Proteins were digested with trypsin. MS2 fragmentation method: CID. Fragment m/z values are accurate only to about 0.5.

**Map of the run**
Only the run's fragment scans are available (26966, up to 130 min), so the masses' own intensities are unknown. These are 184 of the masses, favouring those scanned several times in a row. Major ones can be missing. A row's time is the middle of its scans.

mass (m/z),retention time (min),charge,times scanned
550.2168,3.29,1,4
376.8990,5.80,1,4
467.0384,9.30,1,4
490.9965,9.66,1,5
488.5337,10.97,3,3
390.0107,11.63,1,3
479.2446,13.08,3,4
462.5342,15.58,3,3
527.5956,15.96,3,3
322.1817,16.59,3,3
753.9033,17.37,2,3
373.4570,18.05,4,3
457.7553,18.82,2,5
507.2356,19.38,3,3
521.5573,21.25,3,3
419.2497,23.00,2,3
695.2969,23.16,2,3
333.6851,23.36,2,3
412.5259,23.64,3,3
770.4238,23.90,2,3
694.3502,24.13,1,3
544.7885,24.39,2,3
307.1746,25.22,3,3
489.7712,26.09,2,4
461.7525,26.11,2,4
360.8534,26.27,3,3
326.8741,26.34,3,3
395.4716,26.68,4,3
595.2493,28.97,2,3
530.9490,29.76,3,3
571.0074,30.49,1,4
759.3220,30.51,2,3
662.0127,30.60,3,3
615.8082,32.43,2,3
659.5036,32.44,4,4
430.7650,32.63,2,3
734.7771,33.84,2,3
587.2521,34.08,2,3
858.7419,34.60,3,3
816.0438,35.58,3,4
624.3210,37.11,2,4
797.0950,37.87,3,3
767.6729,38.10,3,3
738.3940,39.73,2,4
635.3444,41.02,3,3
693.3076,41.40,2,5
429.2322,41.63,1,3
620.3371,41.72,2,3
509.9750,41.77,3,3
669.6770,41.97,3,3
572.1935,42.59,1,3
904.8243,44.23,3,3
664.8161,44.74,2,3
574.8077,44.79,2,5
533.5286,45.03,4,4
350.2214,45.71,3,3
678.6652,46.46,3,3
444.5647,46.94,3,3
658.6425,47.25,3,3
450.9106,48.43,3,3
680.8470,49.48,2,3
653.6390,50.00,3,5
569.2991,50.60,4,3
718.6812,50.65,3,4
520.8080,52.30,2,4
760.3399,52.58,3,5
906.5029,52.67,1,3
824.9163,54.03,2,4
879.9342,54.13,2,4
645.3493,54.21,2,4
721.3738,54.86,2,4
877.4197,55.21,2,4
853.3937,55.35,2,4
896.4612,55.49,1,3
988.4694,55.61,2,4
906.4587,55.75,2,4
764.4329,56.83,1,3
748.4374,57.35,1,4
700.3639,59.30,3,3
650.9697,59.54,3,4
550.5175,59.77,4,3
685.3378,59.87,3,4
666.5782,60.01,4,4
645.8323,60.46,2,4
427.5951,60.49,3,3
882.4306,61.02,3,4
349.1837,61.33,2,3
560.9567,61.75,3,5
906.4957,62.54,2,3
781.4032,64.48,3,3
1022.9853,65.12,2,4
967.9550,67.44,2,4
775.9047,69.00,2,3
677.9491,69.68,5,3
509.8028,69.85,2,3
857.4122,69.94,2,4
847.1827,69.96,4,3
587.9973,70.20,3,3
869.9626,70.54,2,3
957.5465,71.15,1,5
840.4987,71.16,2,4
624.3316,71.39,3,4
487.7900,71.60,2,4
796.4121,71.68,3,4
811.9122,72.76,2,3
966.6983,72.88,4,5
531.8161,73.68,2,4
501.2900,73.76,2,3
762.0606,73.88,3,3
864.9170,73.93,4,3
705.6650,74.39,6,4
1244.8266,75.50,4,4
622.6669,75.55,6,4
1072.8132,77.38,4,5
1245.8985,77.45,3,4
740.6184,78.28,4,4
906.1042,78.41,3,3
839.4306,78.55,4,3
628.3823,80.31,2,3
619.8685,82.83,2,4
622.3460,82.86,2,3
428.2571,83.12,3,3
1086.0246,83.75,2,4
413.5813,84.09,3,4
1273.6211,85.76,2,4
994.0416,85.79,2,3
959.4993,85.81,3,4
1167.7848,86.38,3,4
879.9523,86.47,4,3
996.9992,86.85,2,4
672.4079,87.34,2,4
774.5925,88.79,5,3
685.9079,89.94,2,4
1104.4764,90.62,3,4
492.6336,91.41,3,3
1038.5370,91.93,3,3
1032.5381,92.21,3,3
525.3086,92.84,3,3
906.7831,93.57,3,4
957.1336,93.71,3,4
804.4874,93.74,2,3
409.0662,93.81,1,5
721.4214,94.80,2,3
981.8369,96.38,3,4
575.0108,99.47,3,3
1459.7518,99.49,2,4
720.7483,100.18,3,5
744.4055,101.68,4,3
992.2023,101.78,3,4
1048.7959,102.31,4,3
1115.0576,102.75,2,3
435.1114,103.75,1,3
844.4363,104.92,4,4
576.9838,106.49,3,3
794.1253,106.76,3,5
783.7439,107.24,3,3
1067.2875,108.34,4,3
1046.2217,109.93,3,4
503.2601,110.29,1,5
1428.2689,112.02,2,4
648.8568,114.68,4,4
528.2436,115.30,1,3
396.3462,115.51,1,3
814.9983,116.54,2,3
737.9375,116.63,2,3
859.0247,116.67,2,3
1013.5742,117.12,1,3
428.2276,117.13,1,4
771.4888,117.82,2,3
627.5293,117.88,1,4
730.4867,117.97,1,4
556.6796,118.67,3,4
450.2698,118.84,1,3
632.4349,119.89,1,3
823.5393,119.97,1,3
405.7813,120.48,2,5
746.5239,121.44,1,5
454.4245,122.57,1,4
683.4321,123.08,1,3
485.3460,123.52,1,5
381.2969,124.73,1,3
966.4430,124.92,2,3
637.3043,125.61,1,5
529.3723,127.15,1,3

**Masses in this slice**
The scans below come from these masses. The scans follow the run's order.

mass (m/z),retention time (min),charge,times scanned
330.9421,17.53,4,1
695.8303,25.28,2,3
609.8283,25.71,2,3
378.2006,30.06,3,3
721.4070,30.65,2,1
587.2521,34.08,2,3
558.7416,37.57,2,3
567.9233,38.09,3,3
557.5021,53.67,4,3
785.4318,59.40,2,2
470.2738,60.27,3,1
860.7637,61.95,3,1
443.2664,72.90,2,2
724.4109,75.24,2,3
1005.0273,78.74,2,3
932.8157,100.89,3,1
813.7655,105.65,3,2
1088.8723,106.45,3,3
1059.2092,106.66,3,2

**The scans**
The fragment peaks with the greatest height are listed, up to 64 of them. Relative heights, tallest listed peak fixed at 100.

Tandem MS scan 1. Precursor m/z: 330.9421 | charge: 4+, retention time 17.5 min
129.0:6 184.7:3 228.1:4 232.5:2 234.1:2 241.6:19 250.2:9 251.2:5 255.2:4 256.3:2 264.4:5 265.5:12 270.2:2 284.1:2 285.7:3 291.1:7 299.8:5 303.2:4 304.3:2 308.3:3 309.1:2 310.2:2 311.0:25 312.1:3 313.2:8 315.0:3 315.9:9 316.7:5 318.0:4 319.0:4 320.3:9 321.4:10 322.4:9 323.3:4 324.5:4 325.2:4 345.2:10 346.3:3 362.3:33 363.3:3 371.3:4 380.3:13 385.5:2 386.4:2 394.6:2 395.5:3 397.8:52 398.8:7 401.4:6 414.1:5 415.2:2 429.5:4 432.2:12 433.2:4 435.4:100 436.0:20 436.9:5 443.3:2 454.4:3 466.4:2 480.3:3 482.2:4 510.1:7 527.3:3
Interpretation: QREIAAK(ac)HGIR
P(correct): 99%
Ions assigned:
129.0 6 ?
184.7 3 ?
228.1 4 ?
232.5 2 ?
234.1 2 ?
241.6 19 y4++
250.2 9 ?
251.2 5 ?
255.2 4 ?
256.3 2 ?
264.4 5 ?
265.5 12 ?
270.2 2 ?
284.1 2 ?
285.7 3 ?
291.1 7 ?
299.8 5 ?
303.2 4 ?
304.3 2 ?
308.3 3 ?
309.1 2 ?
310.2 2 ?
311.0 25 ?
312.1 3 ?
313.2 8 ?
315.0 3 ?
315.9 9 ?
316.7 5 ?
318.0 4 ?
319.0 4 ?
320.3 9 ?
321.4 10 ?
322.4 9 ?
323.3 4 ?
324.5 4 ?
325.2 4 ?
345.2 10 y3
346.3 3 ?
362.3 33 y6++
363.3 3 ?
371.3 4 ?
380.3 13 ?
385.5 2 ?
386.4 2 ?
394.6 2 ?
395.5 3 ?
397.8 52 y7++
398.8 7 ?
401.4 6 ?
414.1 5 b3
415.2 2 ?
429.5 4 ?
432.2 12 ?
433.2 4 ?
435.4 100 ?
436.0 20 ?
436.9 5 ?
443.3 2 ?
454.4 3 ?
466.4 2 ?
480.3 3 ?
482.2 4 ?
510.1 7 ?
527.3 3 b4

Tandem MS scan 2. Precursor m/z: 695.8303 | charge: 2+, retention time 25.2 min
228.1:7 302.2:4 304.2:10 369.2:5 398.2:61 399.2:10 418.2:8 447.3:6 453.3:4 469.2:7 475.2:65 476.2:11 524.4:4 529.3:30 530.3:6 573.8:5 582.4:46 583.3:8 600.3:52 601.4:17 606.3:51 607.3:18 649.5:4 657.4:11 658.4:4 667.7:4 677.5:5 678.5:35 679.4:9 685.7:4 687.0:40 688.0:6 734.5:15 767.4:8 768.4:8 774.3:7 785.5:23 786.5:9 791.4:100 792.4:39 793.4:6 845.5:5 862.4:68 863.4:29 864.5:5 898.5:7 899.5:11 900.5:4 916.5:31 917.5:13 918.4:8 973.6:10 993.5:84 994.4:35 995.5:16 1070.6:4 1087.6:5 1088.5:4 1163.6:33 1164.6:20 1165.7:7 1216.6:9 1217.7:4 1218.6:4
Interpretation: GK(ac)K(ac)MAGQMGNER
P(correct): 90%
Ions assigned:
228.1 7 b2
302.2 4 ?
304.2 10 y2
369.2 5 ?
398.2 61 b3
399.2 10 b3 13C
418.2 8 y3
447.3 6 ?
453.3 4 ?
469.2 7 ?
475.2 65 y4
476.2 11 y4 13C
524.4 4 ?
529.3 30 b4
530.3 6 b4 13C
573.8 5 ?
582.4 46 b5-H2O or y10++
583.3 8 ?
600.3 52 b5
601.4 17 b5 13C
606.3 51 y5
607.3 18 y5 13C
649.5 4 ?
657.4 11 b6
658.4 4 b6 13C
667.7 4 ?
677.5 5 ?
678.5 35 ?
679.4 9 ?
685.7 4 ?
687.0 40 precursor-H2O++
688.0 6 ?
734.5 15 y6
767.4 8 b7-H2O
768.4 8 b7-NH3
774.3 7 y7-NH3
785.5 23 b7
786.5 9 b7 13C
791.4 100 y7
792.4 39 y7 13C
793.4 6 ?
845.5 5 y8-NH3
862.4 68 y8
863.4 29 y8 13C
864.5 5 ?
898.5 7 b8-H2O
899.5 11 b8-NH3
900.5 4 b8-NH3 13C
916.5 31 b8
917.5 13 b8 13C
918.4 8 ?
973.6 10 b9
993.5 84 y9
994.4 35 y9 13C
995.5 16 ?
1070.6 4 b10-NH3
1087.6 5 b10
1088.5 4 b10 13C
1163.6 33 y10
1164.6 20 y10 13C
1165.7 7 ?
1216.6 9 b11
1217.7 4 b11 13C
1218.6 4 ?

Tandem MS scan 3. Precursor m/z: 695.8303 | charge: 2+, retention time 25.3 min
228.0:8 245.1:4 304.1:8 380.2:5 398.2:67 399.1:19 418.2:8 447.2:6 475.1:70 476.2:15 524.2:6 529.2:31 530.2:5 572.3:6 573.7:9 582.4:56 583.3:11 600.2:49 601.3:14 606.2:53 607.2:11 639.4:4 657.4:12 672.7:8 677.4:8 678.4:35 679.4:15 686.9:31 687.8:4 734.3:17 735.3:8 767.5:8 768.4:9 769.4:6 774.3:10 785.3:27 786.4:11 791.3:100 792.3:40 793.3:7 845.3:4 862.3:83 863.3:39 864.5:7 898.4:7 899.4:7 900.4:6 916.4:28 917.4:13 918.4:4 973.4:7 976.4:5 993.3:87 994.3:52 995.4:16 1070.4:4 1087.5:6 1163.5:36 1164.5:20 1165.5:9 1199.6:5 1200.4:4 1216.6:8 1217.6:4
Same precursor as scan 2 and at about the same time. Shared peaks include that scan's y3, y4, y5, y6, y7, y8, y9 and y10.
Interpretation: GK(ac)K(ac)MAGQMGNER
P(correct): 90%
Ions assigned:
228.0 8 b2
245.1 4 ?
304.1 8 y2
380.2 5 b3-H2O
398.2 67 b3
399.1 19 b3 13C
418.2 8 y3
447.2 6 ?
475.1 70 y4
476.2 15 y4 13C
524.2 6 ?
529.2 31 b4
530.2 5 b4 13C
572.3 6 a5
573.7 9 ?
582.4 56 y10++
583.3 11 ?
600.2 49 b5
601.3 14 b5 13C
606.2 53 y5
607.2 11 y5 13C
639.4 4 b6-H2O
657.4 12 b6
672.7 8 ?
677.4 8 ?
678.4 35 ?
679.4 15 ?
686.9 31 precursor-H2O++
687.8 4 ?
734.3 17 y6
735.3 8 y6 13C
767.5 8 ?
768.4 9 ?
769.4 6 ?
774.3 10 y7-NH3
785.3 27 b7
786.4 11 b7 13C
791.3 100 y7
792.3 40 y7 13C
793.3 7 ?
845.3 4 y8-NH3
862.3 83 y8
863.3 39 y8 13C
864.5 7 ?
898.4 7 b8-H2O
899.4 7 b8-NH3
900.4 6 ?
916.4 28 b8
917.4 13 b8 13C
918.4 4 ?
973.4 7 b9
976.4 5 y9-NH3
993.3 87 y9
994.3 52 y9 13C
995.4 16 ?
1070.4 4 b10-NH3
1087.5 6 b10
1163.5 36 y10
1164.5 20 y10 13C
1165.5 9 ?
1199.6 5 b11-NH3
1200.4 4 b11-NH3 13C
1216.6 8 b11
1217.6 4 b11 13C

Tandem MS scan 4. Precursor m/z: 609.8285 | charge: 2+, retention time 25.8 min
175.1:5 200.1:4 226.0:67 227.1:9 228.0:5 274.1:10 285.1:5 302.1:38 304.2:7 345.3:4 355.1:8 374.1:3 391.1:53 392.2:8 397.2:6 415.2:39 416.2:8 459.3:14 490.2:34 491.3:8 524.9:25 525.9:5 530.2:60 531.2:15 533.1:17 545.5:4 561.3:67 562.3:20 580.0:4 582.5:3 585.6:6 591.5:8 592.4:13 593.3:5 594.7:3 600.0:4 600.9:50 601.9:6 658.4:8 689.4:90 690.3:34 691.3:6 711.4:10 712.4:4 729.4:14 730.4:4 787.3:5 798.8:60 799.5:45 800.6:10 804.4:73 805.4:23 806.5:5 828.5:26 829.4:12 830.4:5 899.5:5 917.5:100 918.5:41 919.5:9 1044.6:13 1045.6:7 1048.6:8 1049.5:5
Interpretation: K(ac)MLDKAVSER
P(correct): 98%
Ions assigned:
175.1 5 y1
200.1 4 ?
226.0 67 ?
227.1 9 ?
228.0 5 ?
274.1 10 a2
285.1 5 b2-NH3
302.1 38 b2
304.2 7 y2
345.3 4 y6++
355.1 8 ?
374.1 3 y3-NH3
391.1 53 y3
392.2 8 y3 13C
397.2 6 b3-H2O
415.2 39 b3
416.2 8 b3 13C
459.3 14 y8++
490.2 34 y4
491.3 8 y4 13C
524.9 25 y9++
525.9 5 ?
530.2 60 b4
531.2 15 b4 13C
533.1 17 ?
545.5 4 ?
561.3 67 y5
562.3 20 y5 13C
580.0 4 ?
582.5 3 ?
585.6 6 ?
591.5 8 ?
592.4 13 ?
593.3 5 ?
594.7 3 ?
600.0 4 ?
600.9 50 precursor-H2O++
601.9 6 ?
658.4 8 b5
689.4 90 y6
690.3 34 y6 13C
691.3 6 ?
711.4 10 b6-H2O
712.4 4 ?
729.4 14 b6
730.4 4 b6 13C
787.3 5 y7-NH3
798.8 60 ?
799.5 45 ?
800.6 10 ?
804.4 73 y7
805.4 23 y7 13C
806.5 5 ?
828.5 26 b7
829.4 12 b7 13C
830.4 5 ?
899.5 5 y8-H2O
917.5 100 y8
918.5 41 y8 13C
919.5 9 ?
1044.6 13 b9
1045.6 7 b9 13C
1048.6 8 y9
1049.5 5 y9 13C

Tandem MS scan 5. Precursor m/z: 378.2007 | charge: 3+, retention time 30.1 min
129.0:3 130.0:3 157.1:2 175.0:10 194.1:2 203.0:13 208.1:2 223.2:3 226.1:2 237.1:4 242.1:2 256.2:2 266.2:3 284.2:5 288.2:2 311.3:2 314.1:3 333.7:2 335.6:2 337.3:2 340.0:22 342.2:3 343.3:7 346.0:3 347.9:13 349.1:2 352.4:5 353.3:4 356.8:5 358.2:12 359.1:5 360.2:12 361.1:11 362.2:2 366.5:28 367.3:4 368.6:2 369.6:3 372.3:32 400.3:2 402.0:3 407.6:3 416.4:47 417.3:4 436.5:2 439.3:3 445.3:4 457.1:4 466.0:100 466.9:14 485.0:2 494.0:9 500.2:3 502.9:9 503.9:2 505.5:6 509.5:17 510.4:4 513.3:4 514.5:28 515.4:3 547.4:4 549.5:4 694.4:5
Interpretation: DSVHFFRPK
P(correct): 99%
Ions assigned:
129.0 3 ?
130.0 3 ?
157.1 2 ?
175.0 10 a2
194.1 2 ?
203.0 13 b2
208.1 2 ?
223.2 3 ?
226.1 2 ?
237.1 4 ?
242.1 2 ?
256.2 2 ?
266.2 3 ?
284.2 5 ?
288.2 2 ?
311.3 2 ?
314.1 3 ?
333.7 2 ?
335.6 2 ?
337.3 2 ?
340.0 22 y8+++
342.2 3 ?
343.3 7 ?
346.0 3 ?
347.9 13 y5++
349.1 2 ?
352.4 5 ?
353.3 4 ?
356.8 5 ?
358.2 12 b6-H2O++
359.1 5 ?
360.2 12 ?
361.1 11 ?
362.2 2 ?
366.5 28 ?
367.3 4 ?
368.6 2 ?
369.6 3 ?
372.3 32 precursor-H2O+++
400.3 2 y3
402.0 3 ?
407.6 3 ?
416.4 47 y6++
417.3 4 ?
436.5 2 ?
439.3 3 b4
445.3 4 ?
457.1 4 ?
466.0 100 y7++
466.9 14 ?
485.0 2 ?
494.0 9 b8++
500.2 3 ?
502.9 9 ?
503.9 2 ?
505.5 6 ?
509.5 17 y8++
510.4 4 ?
513.3 4 ?
514.5 28 ?
515.4 3 ?
547.4 4 y4
549.5 4 ?
694.4 5 y5

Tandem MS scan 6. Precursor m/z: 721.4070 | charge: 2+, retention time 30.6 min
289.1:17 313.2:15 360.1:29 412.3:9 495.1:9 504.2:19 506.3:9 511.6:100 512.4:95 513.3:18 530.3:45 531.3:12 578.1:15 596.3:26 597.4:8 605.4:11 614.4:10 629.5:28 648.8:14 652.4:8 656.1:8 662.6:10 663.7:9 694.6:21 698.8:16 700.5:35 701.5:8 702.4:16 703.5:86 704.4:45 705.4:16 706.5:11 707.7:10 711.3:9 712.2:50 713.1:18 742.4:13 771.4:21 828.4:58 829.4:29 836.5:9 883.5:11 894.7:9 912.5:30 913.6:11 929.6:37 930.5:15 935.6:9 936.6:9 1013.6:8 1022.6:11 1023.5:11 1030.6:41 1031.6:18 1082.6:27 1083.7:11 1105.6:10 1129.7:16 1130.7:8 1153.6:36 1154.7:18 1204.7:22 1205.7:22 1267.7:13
Interpretation: AIQVTTGAK(ac)K(ac)ANR
P(correct): 90%
Ions assigned:
289.1 17 y2
313.2 15 b3
360.1 29 y3
412.3 9 b4
495.1 9 ?
504.2 19 ?
506.3 9 ?
511.6 100 ?
512.4 95 y4-H2O
513.3 18 ?
530.3 45 y4
531.3 12 y4 13C
578.1 15 ?
596.3 26 b6-H2O
597.4 8 b6-H2O 13C
605.4 11 ?
614.4 10 b6
629.5 28 y11++
648.8 14 ?
652.4 8 ?
656.1 8 ?
662.6 10 ?
663.7 9 ?
694.6 21 ?
698.8 16 ?
700.5 35 y5
701.5 8 y5 13C
702.4 16 ?
703.5 86 ?
704.4 45 ?
705.4 16 ?
706.5 11 ?
707.7 10 ?
711.3 9 ?
712.2 50 precursor-H2O++
713.1 18 ?
742.4 13 b8
771.4 21 y6
828.4 58 y7
829.4 29 y7 13C
836.5 9 ?
883.5 11 ?
894.7 9 ?
912.5 30 b9
913.6 11 b9 13C
929.6 37 y8
930.5 15 y8 13C
935.6 9 ?
936.6 9 ?
1013.6 8 ?
1022.6 11 ?
1023.5 11 ?
1030.6 41 y9
1031.6 18 y9 13C
1082.6 27 b10
1083.7 11 b10 13C
1105.6 10 ?
1129.7 16 y10
1130.7 8 y10 13C
1153.6 36 b11
1154.7 18 b11 13C
1204.7 22 ?
1205.7 22 ?
1267.7 13 b12

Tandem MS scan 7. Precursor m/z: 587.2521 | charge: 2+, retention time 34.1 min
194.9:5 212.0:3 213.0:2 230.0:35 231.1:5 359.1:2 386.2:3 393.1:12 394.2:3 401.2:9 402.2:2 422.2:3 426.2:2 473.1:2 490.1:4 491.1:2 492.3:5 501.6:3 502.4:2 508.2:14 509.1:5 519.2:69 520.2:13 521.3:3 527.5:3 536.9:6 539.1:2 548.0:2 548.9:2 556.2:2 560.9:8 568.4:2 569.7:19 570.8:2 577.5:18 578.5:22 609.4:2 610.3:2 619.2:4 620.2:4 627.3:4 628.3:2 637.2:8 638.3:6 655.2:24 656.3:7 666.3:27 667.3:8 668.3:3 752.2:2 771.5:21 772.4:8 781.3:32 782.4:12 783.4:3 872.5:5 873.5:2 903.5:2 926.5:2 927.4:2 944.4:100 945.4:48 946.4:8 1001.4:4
Interpretation: TQYDFPSC(cam)R
P(correct): 99%
Ions assigned:
194.9 5 ?
212.0 3 b2-H2O
213.0 2 ?
230.0 35 b2
231.1 5 ?
359.1 2 ?
386.2 3 ?
393.1 12 b3
394.2 3 b3 13C
401.2 9 ?
402.2 2 ?
422.2 3 y3
426.2 2 ?
473.1 2 ?
490.1 4 b4-H2O
491.1 2 ?
492.3 5 ?
501.6 3 ?
502.4 2 ?
508.2 14 b4
509.1 5 b4 13C
519.2 69 y4
520.2 13 y4 13C
521.3 3 ?
527.5 3 ?
536.9 6 y8++
539.1 2 ?
548.0 2 ?
548.9 2 ?
556.2 2 ?
560.9 8 ?
568.4 2 ?
569.7 19 ?
570.8 2 ?
577.5 18 ?
578.5 22 precursor-H2O++
609.4 2 ?
610.3 2 ?
619.2 4 ?
620.2 4 ?
627.3 4 a5
628.3 2 ?
637.2 8 b5-H2O
638.3 6 ?
655.2 24 b5
656.3 7 b5 13C
666.3 27 y5
667.3 8 y5 13C
668.3 3 ?
752.2 2 b6
771.5 21 ?
772.4 8 ?
781.3 32 y6
782.4 12 y6 13C
783.4 3 ?
872.5 5 ?
873.5 2 ?
903.5 2 ?
926.5 2 ?
927.4 2 ?
944.4 100 y7
945.4 48 y7 13C
946.4 8 ?
1001.4 4 ?

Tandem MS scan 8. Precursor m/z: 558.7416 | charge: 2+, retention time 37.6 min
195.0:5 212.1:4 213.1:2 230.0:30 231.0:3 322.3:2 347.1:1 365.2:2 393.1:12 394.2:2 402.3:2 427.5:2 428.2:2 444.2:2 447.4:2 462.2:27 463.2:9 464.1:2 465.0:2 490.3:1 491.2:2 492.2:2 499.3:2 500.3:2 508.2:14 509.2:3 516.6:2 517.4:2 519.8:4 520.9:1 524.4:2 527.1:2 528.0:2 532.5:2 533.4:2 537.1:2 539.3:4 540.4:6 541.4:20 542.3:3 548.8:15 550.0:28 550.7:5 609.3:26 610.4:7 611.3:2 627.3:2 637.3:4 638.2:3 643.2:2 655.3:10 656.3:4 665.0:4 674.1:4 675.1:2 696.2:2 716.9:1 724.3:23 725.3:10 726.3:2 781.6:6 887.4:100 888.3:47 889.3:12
Against scan 7, this peptide measures about 57.02 Da lighter. Shared peaks include that scan's b2, b3, b4 and b5. Moved by the same mass: scan 7's y4 to 462.2, y5 to 609.3, y6 to 724.3, y7 to 887.4.
Interpretation: TQYDFPSCR
P(correct): 99%
Ions assigned:
195.0 5 ?
212.1 4 b2-H2O
213.1 2 ?
230.0 30 b2
231.0 3 ?
322.3 2 ?
347.1 1 ?
365.2 2 ?
393.1 12 b3
394.2 2 b3 13C
402.3 2 ?
427.5 2 ?
428.2 2 ?
444.2 2 ?
447.4 2 ?
462.2 27 y4
463.2 9 y4 13C
464.1 2 ?
465.0 2 ?
490.3 1 ?
491.2 2 b4-NH3
492.2 2 ?
499.3 2 ?
500.3 2 ?
508.2 14 b4
509.2 3 b4 13C
516.6 2 ?
517.4 2 ?
519.8 4 ?
520.9 1 ?
524.4 2 ?
527.1 2 ?
528.0 2 ?
532.5 2 ?
533.4 2 ?
537.1 2 ?
539.3 4 ?
540.4 6 ?
541.4 20 ?
542.3 3 ?
548.8 15 ?
550.0 28 precursor-H2O++
550.7 5 ?
609.3 26 y5
610.4 7 y5 13C
611.3 2 ?
627.3 2 ?
637.3 4 b5-H2O
638.2 3 ?
643.2 2 ?
655.3 10 b5
656.3 4 b5 13C
665.0 4 ?
674.1 4 ?
675.1 2 ?
696.2 2 ?
716.9 1 ?
724.3 23 y6
725.3 10 y6 13C
726.3 2 ?
781.6 6 ?
887.4 100 y7
888.3 47 y7 13C
889.3 12 ?

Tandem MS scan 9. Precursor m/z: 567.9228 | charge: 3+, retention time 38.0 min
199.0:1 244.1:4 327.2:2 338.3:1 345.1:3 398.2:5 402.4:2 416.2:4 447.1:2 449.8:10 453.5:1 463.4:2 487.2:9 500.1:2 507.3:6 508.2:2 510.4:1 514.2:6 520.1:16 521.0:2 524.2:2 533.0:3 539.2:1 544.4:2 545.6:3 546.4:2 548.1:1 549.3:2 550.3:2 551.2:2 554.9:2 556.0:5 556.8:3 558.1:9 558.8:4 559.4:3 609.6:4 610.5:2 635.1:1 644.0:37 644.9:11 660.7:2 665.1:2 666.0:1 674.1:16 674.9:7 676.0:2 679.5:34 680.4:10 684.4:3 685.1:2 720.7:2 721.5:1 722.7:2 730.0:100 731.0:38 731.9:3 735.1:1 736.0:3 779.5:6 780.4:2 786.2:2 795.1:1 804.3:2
Interpretation: SGVTAC(cam)LDFC(cam)AHAHR
P(correct): 99%
Ions assigned:
199.0 1 ?
244.1 4 b3
327.2 2 b4-H2O
338.3 1 ?
345.1 3 ?
398.2 5 b5-H2O
402.4 2 ?
416.2 4 b5
447.1 2 ?
449.8 10 y7++
453.5 1 ?
463.4 2 ?
487.2 9 y12+++
500.1 2 ?
507.3 6 y8++
508.2 2 ?
510.4 1 ?
514.2 6 ?
520.1 16 y4 or y13+++
521.0 2 ?
524.2 2 ?
533.0 3 ?
539.2 1 ?
544.4 2 ?
545.6 3 ?
546.4 2 ?
548.1 1 ?
549.3 2 ?
550.3 2 ?
551.2 2 ?
554.9 2 ?
556.0 5 ?
556.8 3 ?
558.1 9 b6-H2O
558.8 4 ?
559.4 3 ?
609.6 4 ?
610.5 2 ?
635.1 1 ?
644.0 37 y10++
644.9 11 ?
660.7 2 ?
665.1 2 ?
666.0 1 ?
674.1 16 ?
674.9 7 ?
676.0 2 ?
679.5 34 y11++
680.4 10 ?
684.4 3 ?
685.1 2 ?
720.7 2 ?
721.5 1 ?
722.7 2 ?
730.0 100 y12++
731.0 38 ?
731.9 3 ?
735.1 1 ?
736.0 3 ?
779.5 6 y13++
780.4 2 ?
786.2 2 ?
795.1 1 ?
804.3 2 b8

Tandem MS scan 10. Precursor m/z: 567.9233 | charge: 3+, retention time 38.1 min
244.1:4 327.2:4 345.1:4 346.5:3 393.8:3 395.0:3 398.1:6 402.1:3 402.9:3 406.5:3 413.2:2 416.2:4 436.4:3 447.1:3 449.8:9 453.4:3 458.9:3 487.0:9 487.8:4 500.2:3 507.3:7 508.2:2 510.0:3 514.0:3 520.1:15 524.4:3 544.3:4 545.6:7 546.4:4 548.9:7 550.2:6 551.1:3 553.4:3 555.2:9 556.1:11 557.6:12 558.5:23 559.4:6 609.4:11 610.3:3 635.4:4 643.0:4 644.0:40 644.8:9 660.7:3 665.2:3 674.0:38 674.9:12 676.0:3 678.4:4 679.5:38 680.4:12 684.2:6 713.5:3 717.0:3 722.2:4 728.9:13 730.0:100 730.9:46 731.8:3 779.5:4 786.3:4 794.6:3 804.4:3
Same precursor as scan 9 and at about the same time. Shared peaks include scan 9's b3, b5, b8, y7++, y10++, y11++, y12++ and y12+++.
Interpretation: SGVTAC(cam)LDFC(cam)AHAHR
P(correct): 99%
Ions assigned:
244.1 4 b3
327.2 4 ?
345.1 4 ?
346.5 3 ?
393.8 3 ?
395.0 3 ?
398.1 6 ?
402.1 3 ?
402.9 3 ?
406.5 3 ?
413.2 2 ?
416.2 4 b5
436.4 3 ?
447.1 3 ?
449.8 9 y7++
453.4 3 ?
458.9 3 ?
487.0 9 y12+++
487.8 4 ?
500.2 3 ?
507.3 7 ?
508.2 2 ?
510.0 3 ?
514.0 3 ?
520.1 15 y4 or y13+++
524.4 3 ?
544.3 4 ?
545.6 7 ?
546.4 4 ?
548.9 7 ?
550.2 6 ?
551.1 3 ?
553.4 3 ?
555.2 9 y9-NH3++ or y9-H2O++
556.1 11 b10++
557.6 12 ?
558.5 23 ?
559.4 6 ?
609.4 11 ?
610.3 3 ?
635.4 4 ?
643.0 4 ?
644.0 40 y10++
644.8 9 ?
660.7 3 ?
665.2 3 ?
674.0 38 ?
674.9 12 ?
676.0 3 ?
678.4 4 ?
679.5 38 y11++
680.4 12 ?
684.2 6 ?
713.5 3 ?
717.0 3 ?
722.2 4 ?
728.9 13 ?
730.0 100 y12++
730.9 46 ?
731.8 3 ?
779.5 4 ?
786.3 4 ?
794.6 3 ?
804.4 3 b8

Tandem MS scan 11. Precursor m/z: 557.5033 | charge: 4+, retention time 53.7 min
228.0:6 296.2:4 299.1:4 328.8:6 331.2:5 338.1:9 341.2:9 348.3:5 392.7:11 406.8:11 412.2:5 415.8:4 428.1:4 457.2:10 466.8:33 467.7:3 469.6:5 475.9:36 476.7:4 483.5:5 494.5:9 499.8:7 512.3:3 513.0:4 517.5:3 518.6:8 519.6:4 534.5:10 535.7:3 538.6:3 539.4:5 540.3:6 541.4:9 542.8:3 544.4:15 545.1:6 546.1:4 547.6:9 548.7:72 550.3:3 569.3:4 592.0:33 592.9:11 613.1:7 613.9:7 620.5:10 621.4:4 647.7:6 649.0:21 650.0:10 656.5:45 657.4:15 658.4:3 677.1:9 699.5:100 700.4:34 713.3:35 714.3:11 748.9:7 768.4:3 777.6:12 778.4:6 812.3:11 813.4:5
Interpretation: none found

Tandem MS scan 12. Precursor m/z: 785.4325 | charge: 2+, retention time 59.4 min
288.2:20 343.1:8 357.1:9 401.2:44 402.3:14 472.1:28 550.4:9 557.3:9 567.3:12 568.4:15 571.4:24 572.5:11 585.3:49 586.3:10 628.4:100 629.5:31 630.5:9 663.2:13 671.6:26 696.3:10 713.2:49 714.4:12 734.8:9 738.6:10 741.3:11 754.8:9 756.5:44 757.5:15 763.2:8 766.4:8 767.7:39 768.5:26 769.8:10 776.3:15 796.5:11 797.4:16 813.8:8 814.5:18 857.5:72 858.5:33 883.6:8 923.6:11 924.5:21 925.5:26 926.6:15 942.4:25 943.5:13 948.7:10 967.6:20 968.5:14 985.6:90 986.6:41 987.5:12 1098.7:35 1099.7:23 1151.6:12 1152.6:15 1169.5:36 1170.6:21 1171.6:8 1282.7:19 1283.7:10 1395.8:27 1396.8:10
Interpretation: DLNELQTQGK(ac)ILR
P(correct): 99%
Ions assigned:
288.2 20 y2
343.1 8 b3
357.1 9 ?
401.2 44 y3
402.3 14 y3 13C
472.1 28 b4
550.4 9 ?
557.3 9 a5
567.3 12 b5-H2O
568.4 15 ?
571.4 24 y4
572.5 11 y4 13C
585.3 49 b5
586.3 10 b5 13C
628.4 100 y5
629.5 31 y5 13C
630.5 9 ?
663.2 13 ?
671.6 26 y11++
696.3 10 b6-NH3
713.2 49 b6
714.4 12 b6 13C
734.8 9 ?
738.6 10 ?
741.3 11 ?
754.8 9 ?
756.5 44 y6
757.5 15 y6 13C
763.2 8 ?
766.4 8 ?
767.7 39 ?
768.5 26 ?
769.8 10 ?
776.3 15 precursor-H2O++
796.5 11 b7-H2O
797.4 16 b7-NH3
813.8 8 ?
814.5 18 b7
857.5 72 y7
858.5 33 y7 13C
883.6 8 ?
923.6 11 ?
924.5 21 ?
925.5 26 b8-NH3
926.6 15 b8-NH3 13C
942.4 25 b8
943.5 13 b8 13C
948.7 10 ?
967.6 20 y8-H2O
968.5 14 ?
985.6 90 y8
986.6 41 y8 13C
987.5 12 ?
1098.7 35 y9
1099.7 23 y9 13C
1151.6 12 b10-H2O
1152.6 15 b10-NH3
1169.5 36 b10
1170.6 21 b10 13C
1171.6 8 ?
1282.7 19 b11
1283.7 10 b11 13C
1395.8 27 b12
1396.8 10 b12 13C

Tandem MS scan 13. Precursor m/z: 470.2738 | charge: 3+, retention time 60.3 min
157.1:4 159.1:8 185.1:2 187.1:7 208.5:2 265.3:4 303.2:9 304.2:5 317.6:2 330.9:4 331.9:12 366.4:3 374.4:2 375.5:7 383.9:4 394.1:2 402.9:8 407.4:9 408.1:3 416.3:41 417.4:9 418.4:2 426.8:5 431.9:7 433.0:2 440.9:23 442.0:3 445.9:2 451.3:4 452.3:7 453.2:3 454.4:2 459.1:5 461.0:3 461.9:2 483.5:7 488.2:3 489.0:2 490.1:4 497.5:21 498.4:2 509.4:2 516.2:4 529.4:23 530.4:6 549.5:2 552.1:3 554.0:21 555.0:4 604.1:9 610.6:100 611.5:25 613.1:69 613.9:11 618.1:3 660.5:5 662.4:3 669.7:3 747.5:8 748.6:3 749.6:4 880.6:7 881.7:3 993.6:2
Interpretation: AIGHIK(ac)SMLLQR
P(correct): 99%
Ions assigned:
157.1 4 ?
159.1 8 ?
185.1 2 ?
187.1 7 ?
208.5 2 ?
265.3 4 ?
303.2 9 y2
304.2 5 ?
317.6 2 ?
330.9 4 ?
331.9 12 b6++
366.4 3 ?
374.4 2 y6++
375.5 7 b7++
383.9 4 ?
394.1 2 ?
402.9 8 ?
407.4 9 ?
408.1 3 ?
416.3 41 y3
417.4 9 y3 13C
418.4 2 ?
426.8 5 ?
431.9 7 ?
433.0 2 ?
440.9 23 b8++
442.0 3 ?
445.9 2 ?
451.3 4 ?
452.3 7 ?
453.2 3 ?
454.4 2 ?
459.1 5 ?
461.0 3 ?
461.9 2 ?
483.5 7 ?
488.2 3 ?
489.0 2 ?
490.1 4 ?
497.5 21 b9++
498.4 2 ?
509.4 2 ?
516.2 4 ?
529.4 23 y4
530.4 6 y4 13C
549.5 2 ?
552.1 3 ?
554.0 21 b10++
555.0 4 ?
604.1 9 y10-H2O++
610.6 100 ?
611.5 25 ?
613.1 69 y10++
613.9 11 ?
618.1 3 ?
660.5 5 y5
662.4 3 b6
669.7 3 ?
747.5 8 y6
748.6 3 y6 13C
749.6 4 b7
880.6 7 b8
881.7 3 b8 13C
993.6 2 b9

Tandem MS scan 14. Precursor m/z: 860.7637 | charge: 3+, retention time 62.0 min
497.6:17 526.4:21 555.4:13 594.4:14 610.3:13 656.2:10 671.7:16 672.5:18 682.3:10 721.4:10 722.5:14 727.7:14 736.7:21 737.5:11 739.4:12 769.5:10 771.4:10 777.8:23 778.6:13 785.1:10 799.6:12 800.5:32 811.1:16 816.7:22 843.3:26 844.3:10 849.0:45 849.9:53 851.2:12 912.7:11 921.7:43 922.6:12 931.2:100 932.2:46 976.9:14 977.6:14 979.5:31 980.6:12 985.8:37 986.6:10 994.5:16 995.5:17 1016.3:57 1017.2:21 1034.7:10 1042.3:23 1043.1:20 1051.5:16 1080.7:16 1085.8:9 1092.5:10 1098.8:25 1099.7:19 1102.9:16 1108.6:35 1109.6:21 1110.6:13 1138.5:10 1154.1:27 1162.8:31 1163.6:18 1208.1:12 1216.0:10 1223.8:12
Interpretation: QKQLLQELQESFGGPTGEHNSPR
P(correct): 99%
Ions assigned:
497.6 17 ?
526.4 21 y10++
555.4 13 ?
594.4 14 b5-NH3
610.3 13 y5
656.2 10 ?
671.7 16 ?
672.5 18 ?
682.3 10 ?
721.4 10 b6-H2O or y6-H2O
722.5 14 b6-NH3 or y6-NH3
727.7 14 ?
736.7 21 y14++ or b12++
737.5 11 ?
739.4 12 y6 or b6
769.5 10 ?
771.4 10 ?
777.8 23 ?
778.6 13 ?
785.1 10 ?
799.6 12 ?
800.5 32 y15++
811.1 16 ?
816.7 22 ?
843.3 26 ?
844.3 10 ?
849.0 45 ?
849.9 53 ?
851.2 12 ?
912.7 11 ?
921.7 43 b17++ or y17++
922.6 12 ?
931.2 100 ?
932.2 46 ?
976.9 14 ?
977.6 14 ?
979.5 31 ?
980.6 12 ?
985.8 37 y18++
986.6 10 ?
994.5 16 y9
995.5 17 ?
1016.3 57 ?
1017.2 21 ?
1034.7 10 ?
1042.3 23 y19++
1043.1 20 ?
1051.5 16 y10
1080.7 16 ?
1085.8 9 ?
1092.5 10 ?
1098.8 25 y20++
1099.7 19 ?
1102.9 16 ?
1108.6 35 y11
1109.6 21 ?
1110.6 13 ?
1138.5 10 ?
1154.1 27 ?
1162.8 31 y21++
1163.6 18 ?
1208.1 12 ?
1216.0 10 ?
1223.8 12 ?

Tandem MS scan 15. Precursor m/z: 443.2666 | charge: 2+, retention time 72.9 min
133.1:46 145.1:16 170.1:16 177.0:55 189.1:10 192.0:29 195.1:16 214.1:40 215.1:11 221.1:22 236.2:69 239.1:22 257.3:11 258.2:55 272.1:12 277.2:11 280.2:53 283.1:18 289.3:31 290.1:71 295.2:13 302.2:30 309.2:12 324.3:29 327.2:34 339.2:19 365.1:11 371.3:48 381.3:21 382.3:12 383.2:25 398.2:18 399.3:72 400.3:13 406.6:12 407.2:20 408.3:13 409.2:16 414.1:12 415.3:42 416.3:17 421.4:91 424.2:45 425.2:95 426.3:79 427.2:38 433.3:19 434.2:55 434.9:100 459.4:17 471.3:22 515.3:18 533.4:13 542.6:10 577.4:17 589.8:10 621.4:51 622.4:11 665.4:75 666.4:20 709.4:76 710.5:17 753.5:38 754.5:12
Interpretation: no peptide assigned

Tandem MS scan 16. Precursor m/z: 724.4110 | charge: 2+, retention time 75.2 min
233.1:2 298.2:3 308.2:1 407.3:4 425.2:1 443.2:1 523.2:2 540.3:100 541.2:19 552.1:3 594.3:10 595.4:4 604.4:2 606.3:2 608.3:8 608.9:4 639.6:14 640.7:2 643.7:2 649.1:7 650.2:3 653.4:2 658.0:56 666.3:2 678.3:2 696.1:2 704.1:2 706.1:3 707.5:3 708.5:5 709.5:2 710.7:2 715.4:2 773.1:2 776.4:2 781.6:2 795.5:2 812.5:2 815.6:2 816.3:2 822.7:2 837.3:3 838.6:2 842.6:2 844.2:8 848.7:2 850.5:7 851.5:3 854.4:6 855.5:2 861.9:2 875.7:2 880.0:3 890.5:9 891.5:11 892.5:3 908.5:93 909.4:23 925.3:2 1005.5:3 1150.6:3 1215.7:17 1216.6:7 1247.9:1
Interpretation: LIAGPAANSLPPIVD
P(correct): 99%
Ions assigned:
233.1 2 y2
298.2 3 b3
308.2 1 ?
407.3 4 ?
425.2 1 ?
443.2 1 y4
523.2 2 ?
540.3 100 y5
541.2 19 y5 13C
552.1 3 ?
594.3 10 b7
595.4 4 b7 13C
604.4 2 ?
606.3 2 ?
608.3 8 ?
608.9 4 ?
639.6 14 ?
640.7 2 ?
643.7 2 ?
649.1 7 ?
650.2 3 ?
653.4 2 y6
658.0 56 ?
666.3 2 ?
678.3 2 ?
696.1 2 ?
704.1 2 ?
706.1 3 ?
707.5 3 ?
708.5 5 b8
709.5 2 b8 13C
710.7 2 ?
715.4 2 precursor-H2O++
773.1 2 ?
776.4 2 ?
781.6 2 ?
795.5 2 b9
812.5 2 ?
815.6 2 ?
816.3 2 ?
822.7 2 ?
837.3 3 ?
838.6 2 ?
842.6 2 ?
844.2 8 ?
848.7 2 ?
850.5 7 ?
851.5 3 ?
854.4 6 y8
855.5 2 y8 13C
861.9 2 ?
875.7 2 ?
880.0 3 ?
890.5 9 b10-H2O
891.5 11 b10-NH3
892.5 3 b10-NH3 13C
908.5 93 b10
909.4 23 b10 13C
925.3 2 ?
1005.5 3 b11
1150.6 3 y12
1215.7 17 b13
1216.6 7 b13 13C
1247.9 1 ?

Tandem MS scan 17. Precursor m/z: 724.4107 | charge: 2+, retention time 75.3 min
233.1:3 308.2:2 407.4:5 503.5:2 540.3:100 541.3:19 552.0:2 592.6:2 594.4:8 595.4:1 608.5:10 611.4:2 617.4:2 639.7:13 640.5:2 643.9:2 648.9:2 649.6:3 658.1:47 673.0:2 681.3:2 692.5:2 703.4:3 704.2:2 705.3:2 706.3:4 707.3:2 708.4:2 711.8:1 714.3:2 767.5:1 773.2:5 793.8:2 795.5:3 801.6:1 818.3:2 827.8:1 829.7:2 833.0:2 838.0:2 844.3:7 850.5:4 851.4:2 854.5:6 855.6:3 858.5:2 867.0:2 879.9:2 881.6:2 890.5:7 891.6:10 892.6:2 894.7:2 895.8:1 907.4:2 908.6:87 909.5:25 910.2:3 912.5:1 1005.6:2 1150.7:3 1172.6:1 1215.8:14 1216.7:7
The same precursor as scan 16 and at about the same time. Shared peaks include scan 16's b9, b10, b11, b13, y2, y5, y8 and y12.
Interpretation: LIAGPAANSLPPIVD
P(correct): 99%
Ions assigned:
233.1 3 y2
308.2 2 ?
407.4 5 ?
503.5 2 ?
540.3 100 y5
541.3 19 y5 13C
552.0 2 ?
592.6 2 ?
594.4 8 b7
595.4 1 b7 13C
608.5 10 ?
611.4 2 ?
617.4 2 ?
639.7 13 ?
640.5 2 ?
643.9 2 ?
648.9 2 ?
649.6 3 ?
658.1 47 ?
673.0 2 ?
681.3 2 ?
692.5 2 ?
703.4 3 ?
704.2 2 ?
705.3 2 ?
706.3 4 ?
707.3 2 ?
708.4 2 b8
711.8 1 ?
714.3 2 ?
767.5 1 ?
773.2 5 ?
793.8 2 ?
795.5 3 b9
801.6 1 ?
818.3 2 ?
827.8 1 ?
829.7 2 ?
833.0 2 ?
838.0 2 ?
844.3 7 ?
850.5 4 ?
851.4 2 ?
854.5 6 y8
855.6 3 y8 13C
858.5 2 ?
867.0 2 ?
879.9 2 ?
881.6 2 ?
890.5 7 b10-H2O
891.6 10 b10-NH3
892.6 2 b10-NH3 13C
894.7 2 ?
895.8 1 ?
907.4 2 ?
908.6 87 b10
909.5 25 b10 13C
910.2 3 ?
912.5 1 ?
1005.6 2 b11
1150.7 3 y12
1172.6 1 ?
1215.8 14 b13
1216.7 7 b13 13C

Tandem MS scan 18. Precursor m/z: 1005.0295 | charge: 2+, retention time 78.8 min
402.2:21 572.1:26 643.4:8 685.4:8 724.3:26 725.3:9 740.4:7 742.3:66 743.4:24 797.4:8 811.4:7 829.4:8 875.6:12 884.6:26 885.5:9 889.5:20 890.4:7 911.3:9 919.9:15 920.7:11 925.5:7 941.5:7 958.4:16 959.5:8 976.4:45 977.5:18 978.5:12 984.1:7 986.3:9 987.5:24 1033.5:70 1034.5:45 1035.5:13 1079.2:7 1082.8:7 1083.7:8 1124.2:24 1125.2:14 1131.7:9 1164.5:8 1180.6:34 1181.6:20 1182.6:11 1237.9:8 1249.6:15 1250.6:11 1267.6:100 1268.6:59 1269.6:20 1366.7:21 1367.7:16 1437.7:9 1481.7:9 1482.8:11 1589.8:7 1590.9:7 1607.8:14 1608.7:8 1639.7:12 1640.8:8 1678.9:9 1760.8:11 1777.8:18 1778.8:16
Interpretation: GLAQGTDVSFGSFGLK(ac)AVGR
P(correct): 90%
Ions assigned:
402.2 21 y4
572.1 26 y5
643.4 8 b7
685.4 8 y6
724.3 26 b8-H2O or y7-H2O
725.3 9 ?
740.4 7 ?
742.3 66 b8 or y7
743.4 24 ?
797.4 8 ?
811.4 7 ?
829.4 8 b9
875.6 12 ?
884.6 26 y17++
885.5 9 ?
889.5 20 y8
890.4 7 y8 13C
911.3 9 ?
919.9 15 y18++
920.7 11 ?
925.5 7 ?
941.5 7 ?
958.4 16 b10-H2O
959.5 8 ?
976.4 45 b10 or y9
977.5 18 ?
978.5 12 ?
984.1 7 ?
986.3 9 ?
987.5 24 ?
1033.5 70 y10 or b11
1034.5 45 ?
1035.5 13 ?
1079.2 7 ?
1082.8 7 ?
1083.7 8 ?
1124.2 24 ?
1125.2 14 ?
1131.7 9 ?
1164.5 8 ?
1180.6 34 y11
1181.6 20 y11 13C
1182.6 11 ?
1237.9 8 ?
1249.6 15 y12-H2O
1250.6 11 ?
1267.6 100 y12
1268.6 59 y12 13C
1269.6 20 ?
1366.7 21 y13
1367.7 16 y13 13C
1437.7 9 b15
1481.7 9 y14
1482.8 11 ?
1589.8 7 b16-H2O
1590.9 7 b16-NH3
1607.8 14 b16
1608.7 8 b16 13C
1639.7 12 y16
1640.8 8 y16 13C
1678.9 9 b17
1760.8 11 b18-NH3
1777.8 18 b18
1778.8 16 b18 13C

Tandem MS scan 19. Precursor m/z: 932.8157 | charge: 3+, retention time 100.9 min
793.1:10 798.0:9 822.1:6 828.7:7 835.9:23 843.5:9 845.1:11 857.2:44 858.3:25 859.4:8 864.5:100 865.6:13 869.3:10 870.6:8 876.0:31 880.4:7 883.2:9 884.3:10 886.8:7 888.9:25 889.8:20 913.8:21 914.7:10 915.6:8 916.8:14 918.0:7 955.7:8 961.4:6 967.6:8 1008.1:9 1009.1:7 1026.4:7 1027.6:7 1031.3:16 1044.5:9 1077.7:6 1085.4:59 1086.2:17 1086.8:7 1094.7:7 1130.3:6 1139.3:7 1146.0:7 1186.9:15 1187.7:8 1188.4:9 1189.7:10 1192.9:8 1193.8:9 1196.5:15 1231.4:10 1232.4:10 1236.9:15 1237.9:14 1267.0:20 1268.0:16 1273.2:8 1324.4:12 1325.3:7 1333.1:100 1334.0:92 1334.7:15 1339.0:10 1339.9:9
Interpretation: none found

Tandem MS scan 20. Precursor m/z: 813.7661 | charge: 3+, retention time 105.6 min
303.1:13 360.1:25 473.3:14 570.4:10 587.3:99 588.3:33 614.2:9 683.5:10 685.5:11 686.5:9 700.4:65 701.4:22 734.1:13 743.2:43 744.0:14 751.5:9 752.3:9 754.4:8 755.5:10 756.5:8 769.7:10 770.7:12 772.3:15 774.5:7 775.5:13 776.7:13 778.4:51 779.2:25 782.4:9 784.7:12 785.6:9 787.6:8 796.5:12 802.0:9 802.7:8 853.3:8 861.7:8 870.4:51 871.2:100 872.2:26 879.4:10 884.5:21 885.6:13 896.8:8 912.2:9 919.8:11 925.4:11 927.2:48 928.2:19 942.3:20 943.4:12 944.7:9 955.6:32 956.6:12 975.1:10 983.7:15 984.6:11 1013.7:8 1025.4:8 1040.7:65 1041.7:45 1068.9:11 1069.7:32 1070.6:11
Interpretation: EMAAAQK(ac)VADWQIAAILNIGQR
P(correct): 98%
Ions assigned:
303.1 13 y2
360.1 25 y3
473.3 14 y4
570.4 10 ?
587.3 99 y5
588.3 33 y5 13C
614.2 9 ?
683.5 10 ?
685.5 11 ?
686.5 9 ?
700.4 65 y6
701.4 22 y6 13C
734.1 13 ?
743.2 43 b13++
744.0 14 ?
751.5 9 ?
752.3 9 ?
754.4 8 ?
755.5 10 ?
756.5 8 ?
769.7 10 ?
770.7 12 ?
772.3 15 b7
774.5 7 ?
775.5 13 ?
776.7 13 ?
778.4 51 b14++
779.2 25 ?
782.4 9 ?
784.7 12 ?
785.6 9 ?
787.6 8 ?
796.5 12 y7-NH3
802.0 9 ?
802.7 8 ?
853.3 8 b8-H2O
861.7 8 ?
870.4 51 b16++
871.2 100 ?
872.2 26 ?
879.4 10 ?
884.5 21 y8
885.6 13 y8 13C
896.8 8 ?
912.2 9 ?
919.8 11 y16++
925.4 11 b9-NH3
927.2 48 b17++
928.2 19 ?
942.3 20 b9
943.4 12 b9 13C
944.7 9 ?
955.6 32 y9
956.6 12 y9 13C
975.1 10 ?
983.7 15 y17++
984.6 11 ?
1013.7 8 ?
1025.4 8 ?
1040.7 65 b19++
1041.7 45 ?
1068.9 11 b20++
1069.7 32 ?
1070.6 11 ?

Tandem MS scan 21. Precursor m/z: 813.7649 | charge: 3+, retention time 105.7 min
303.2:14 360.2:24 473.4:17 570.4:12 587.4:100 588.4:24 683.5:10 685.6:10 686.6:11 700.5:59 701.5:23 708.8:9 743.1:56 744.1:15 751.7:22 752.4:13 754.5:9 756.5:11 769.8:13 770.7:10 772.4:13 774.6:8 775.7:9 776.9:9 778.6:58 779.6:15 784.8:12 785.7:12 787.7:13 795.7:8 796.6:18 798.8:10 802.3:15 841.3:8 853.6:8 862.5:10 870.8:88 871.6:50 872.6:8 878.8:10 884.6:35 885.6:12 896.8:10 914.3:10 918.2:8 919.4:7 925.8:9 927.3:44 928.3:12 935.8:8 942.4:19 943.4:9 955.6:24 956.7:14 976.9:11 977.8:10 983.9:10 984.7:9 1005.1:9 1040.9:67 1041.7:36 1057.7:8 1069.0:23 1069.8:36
Same precursor as scan 20 and at about the same time. Shared peaks include that scan's b19++, y2, y3, y4, y5, y6, y8 and y9.
Interpretation: EMAAAQK(ac)VADWQIAAILNIGQR
P(correct): 98%
Ions assigned:
303.2 14 y2
360.2 24 y3
473.4 17 y4
570.4 12 y5-NH3
587.4 100 y5
588.4 24 y5 13C
683.5 10 ?
685.6 10 ?
686.6 11 b12++
700.5 59 y6
701.5 23 y6 13C
708.8 9 ?
743.1 56 b13++
744.1 15 ?
751.7 22 ?
752.4 13 ?
754.5 9 ?
756.5 11 ?
769.8 13 ?
770.7 10 ?
772.4 13 b7
774.6 8 ?
775.7 9 ?
776.9 9 ?
778.6 58 b14++
779.6 15 ?
784.8 12 ?
785.7 12 ?
787.7 13 ?
795.7 8 y7-H2O
796.6 18 ?
798.8 10 ?
802.3 15 ?
841.3 8 ?
853.6 8 ?
862.5 10 ?
870.8 88 b16++
871.6 50 ?
872.6 8 ?
878.8 10 ?
884.6 35 y8
885.6 12 y8 13C
896.8 10 ?
914.3 10 ?
918.2 8 b17-H2O++
919.4 7 ?
925.8 9 ?
927.3 44 b17++
928.3 12 ?
935.8 8 ?
942.4 19 ?
943.4 9 ?
955.6 24 y9
956.7 14 y9 13C
976.9 11 ?
977.8 10 ?
983.9 10 y17++ or b18++
984.7 9 ?
1005.1 9 ?
1040.9 67 b19++
1041.7 36 ?
1057.7 8 b10
1069.0 23 ?
1069.8 36 ?

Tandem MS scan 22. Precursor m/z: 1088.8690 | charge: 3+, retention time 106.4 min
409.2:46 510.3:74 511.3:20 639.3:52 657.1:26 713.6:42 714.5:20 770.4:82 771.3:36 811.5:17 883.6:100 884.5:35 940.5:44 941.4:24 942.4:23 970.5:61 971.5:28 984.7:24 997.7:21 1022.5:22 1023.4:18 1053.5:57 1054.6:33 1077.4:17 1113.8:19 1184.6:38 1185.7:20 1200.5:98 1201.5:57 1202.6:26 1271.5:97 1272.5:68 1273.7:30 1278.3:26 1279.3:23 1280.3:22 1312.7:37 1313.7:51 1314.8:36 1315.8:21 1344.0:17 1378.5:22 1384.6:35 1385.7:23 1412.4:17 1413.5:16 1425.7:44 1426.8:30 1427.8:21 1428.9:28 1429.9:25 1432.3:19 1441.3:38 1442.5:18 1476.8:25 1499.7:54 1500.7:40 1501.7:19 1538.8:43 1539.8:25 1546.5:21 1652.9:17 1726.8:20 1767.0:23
Interpretation: SLIAGHMTEIMQLLNLDLADDSLMETPHR
P(correct): 99%
Ions assigned:
409.2 46 y3
510.3 74 y4
511.3 20 y4 13C
639.3 52 y5
657.1 26 b12++
713.6 42 b13++
714.5 20 ?
770.4 82 y6
771.3 36 y6 13C
811.5 17 b8
883.6 100 b16++
884.5 35 ?
940.5 44 b9
941.4 24 b9 13C
942.4 23 ?
970.5 61 y8
971.5 28 y8 13C
984.7 24 y26+++
997.7 21 b18++
1022.5 22 y27+++
1023.4 18 ?
1053.5 57 b10
1054.6 33 b10 13C
1077.4 17 ?
1113.8 19 ?
1184.6 38 b11
1185.7 20 b11 13C
1200.5 98 y10
1201.5 57 y10 13C
1202.6 26 ?
1271.5 97 y11
1272.5 68 y11 13C
1273.7 30 ?
1278.3 26 y22++
1279.3 23 ?
1280.3 22 ?
1312.7 37 b12
1313.7 51 b24++
1314.8 36 ?
1315.8 21 ?
1344.0 17 y23++
1378.5 22 b25++
1384.6 35 y12
1385.7 23 y12 13C
1412.4 17 y24++
1413.5 16 ?
1425.7 44 b13
1426.8 30 b13 13C
1427.8 21 ?
1428.9 28 b26++
1429.9 25 ?
1432.3 19 ?
1441.3 38 ?
1442.5 18 ?
1476.8 25 ?
1499.7 54 y13
1500.7 40 y13 13C
1501.7 19 ?
1538.8 43 b14
1539.8 25 b14 13C
1546.5 21 ?
1652.9 17 b15
1726.8 20 y15
1767.0 23 ?

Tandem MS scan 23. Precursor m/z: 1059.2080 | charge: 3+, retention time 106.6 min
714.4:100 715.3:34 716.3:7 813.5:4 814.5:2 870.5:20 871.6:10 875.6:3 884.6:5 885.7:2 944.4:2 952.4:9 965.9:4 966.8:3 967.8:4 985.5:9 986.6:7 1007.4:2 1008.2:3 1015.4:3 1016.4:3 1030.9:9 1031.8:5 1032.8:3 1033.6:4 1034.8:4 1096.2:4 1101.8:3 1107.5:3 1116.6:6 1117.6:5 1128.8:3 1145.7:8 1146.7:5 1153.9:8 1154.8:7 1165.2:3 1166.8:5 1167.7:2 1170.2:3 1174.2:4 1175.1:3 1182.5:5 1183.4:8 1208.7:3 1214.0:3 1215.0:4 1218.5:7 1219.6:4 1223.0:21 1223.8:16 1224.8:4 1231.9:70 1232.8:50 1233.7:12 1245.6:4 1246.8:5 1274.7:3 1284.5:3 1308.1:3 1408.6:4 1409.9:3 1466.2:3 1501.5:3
Interpretation: GNVEYWVALIQPGKVLYEMDGVPEELAR
P(correct): 99%
Ions assigned:
714.4 100 y6
715.3 34 y6 13C
716.3 7 ?
813.5 4 y7
814.5 2 y7 13C
870.5 20 y8
871.6 10 y8 13C
875.6 3 ?
884.6 5 b16++
885.7 2 ?
944.4 2 ?
952.4 9 y17++
965.9 4 ?
966.8 3 ?
967.8 4 ?
985.5 9 y9
986.6 7 y9 13C
1007.4 2 ?
1008.2 3 ?
1015.4 3 ?
1016.4 3 ?
1030.9 9 b18++
1031.8 5 ?
1032.8 3 ?
1033.6 4 ?
1034.8 4 ?
1096.2 4 b19++
1101.8 3 ?
1107.5 3 ?
1116.6 6 y10
1117.6 5 ?
1128.8 3 ?
1145.7 8 b10
1146.7 5 b10 13C
1153.9 8 b20++
1154.8 7 ?
1165.2 3 ?
1166.8 5 ?
1167.7 2 ?
1170.2 3 ?
1174.2 4 ?
1175.1 3 ?
1182.5 5 ?
1183.4 8 ?
1208.7 3 ?
1214.0 3 ?
1215.0 4 ?
1218.5 7 ?
1219.6 4 ?
1223.0 21 b22-H2O++ or b22-NH3++
1223.8 16 ?
1224.8 4 ?
1231.9 70 b22++
1232.8 50 ?
1233.7 12 ?
1245.6 4 y11
1246.8 5 ?
1274.7 3 ?
1284.5 3 ?
1308.1 3 ?
1408.6 4 y12
1409.9 3 ?
1466.2 3 ?
1501.5 3 ?

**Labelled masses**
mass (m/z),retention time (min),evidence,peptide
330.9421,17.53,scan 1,QREIAAK(ac)HGIR
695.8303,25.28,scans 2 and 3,GK(ac)K(ac)MAGQMGNER
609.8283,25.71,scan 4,K(ac)MLDKAVSER
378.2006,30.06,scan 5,DSVHFFRPK
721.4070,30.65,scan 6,AIQVTTGAK(ac)K(ac)ANR
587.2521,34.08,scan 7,TQYDFPSC(cam)R
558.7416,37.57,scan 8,TQYDFPSCR
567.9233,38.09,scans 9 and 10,SGVTAC(cam)LDFC(cam)AHAHR
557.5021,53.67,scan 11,no label
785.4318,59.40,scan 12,DLNELQTQGK(ac)ILR
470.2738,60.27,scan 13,AIGHIK(ac)SMLLQR
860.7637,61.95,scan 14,QKQLLQELQESFGGPTGEHNSPR
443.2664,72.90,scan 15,no label
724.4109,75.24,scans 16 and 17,LIAGPAANSLPPIVD
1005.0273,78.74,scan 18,GLAQGTDVSFGSFGLK(ac)AVGR
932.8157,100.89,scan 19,no label
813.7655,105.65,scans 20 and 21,EMAAAQK(ac)VADWQIAAILNIGQR
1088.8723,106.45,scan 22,SLIAGHMTEIMQLLNLDLADDSLMETPHR
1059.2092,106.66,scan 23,GNVEYWVALIQPGKVLYEMDGVPEELAR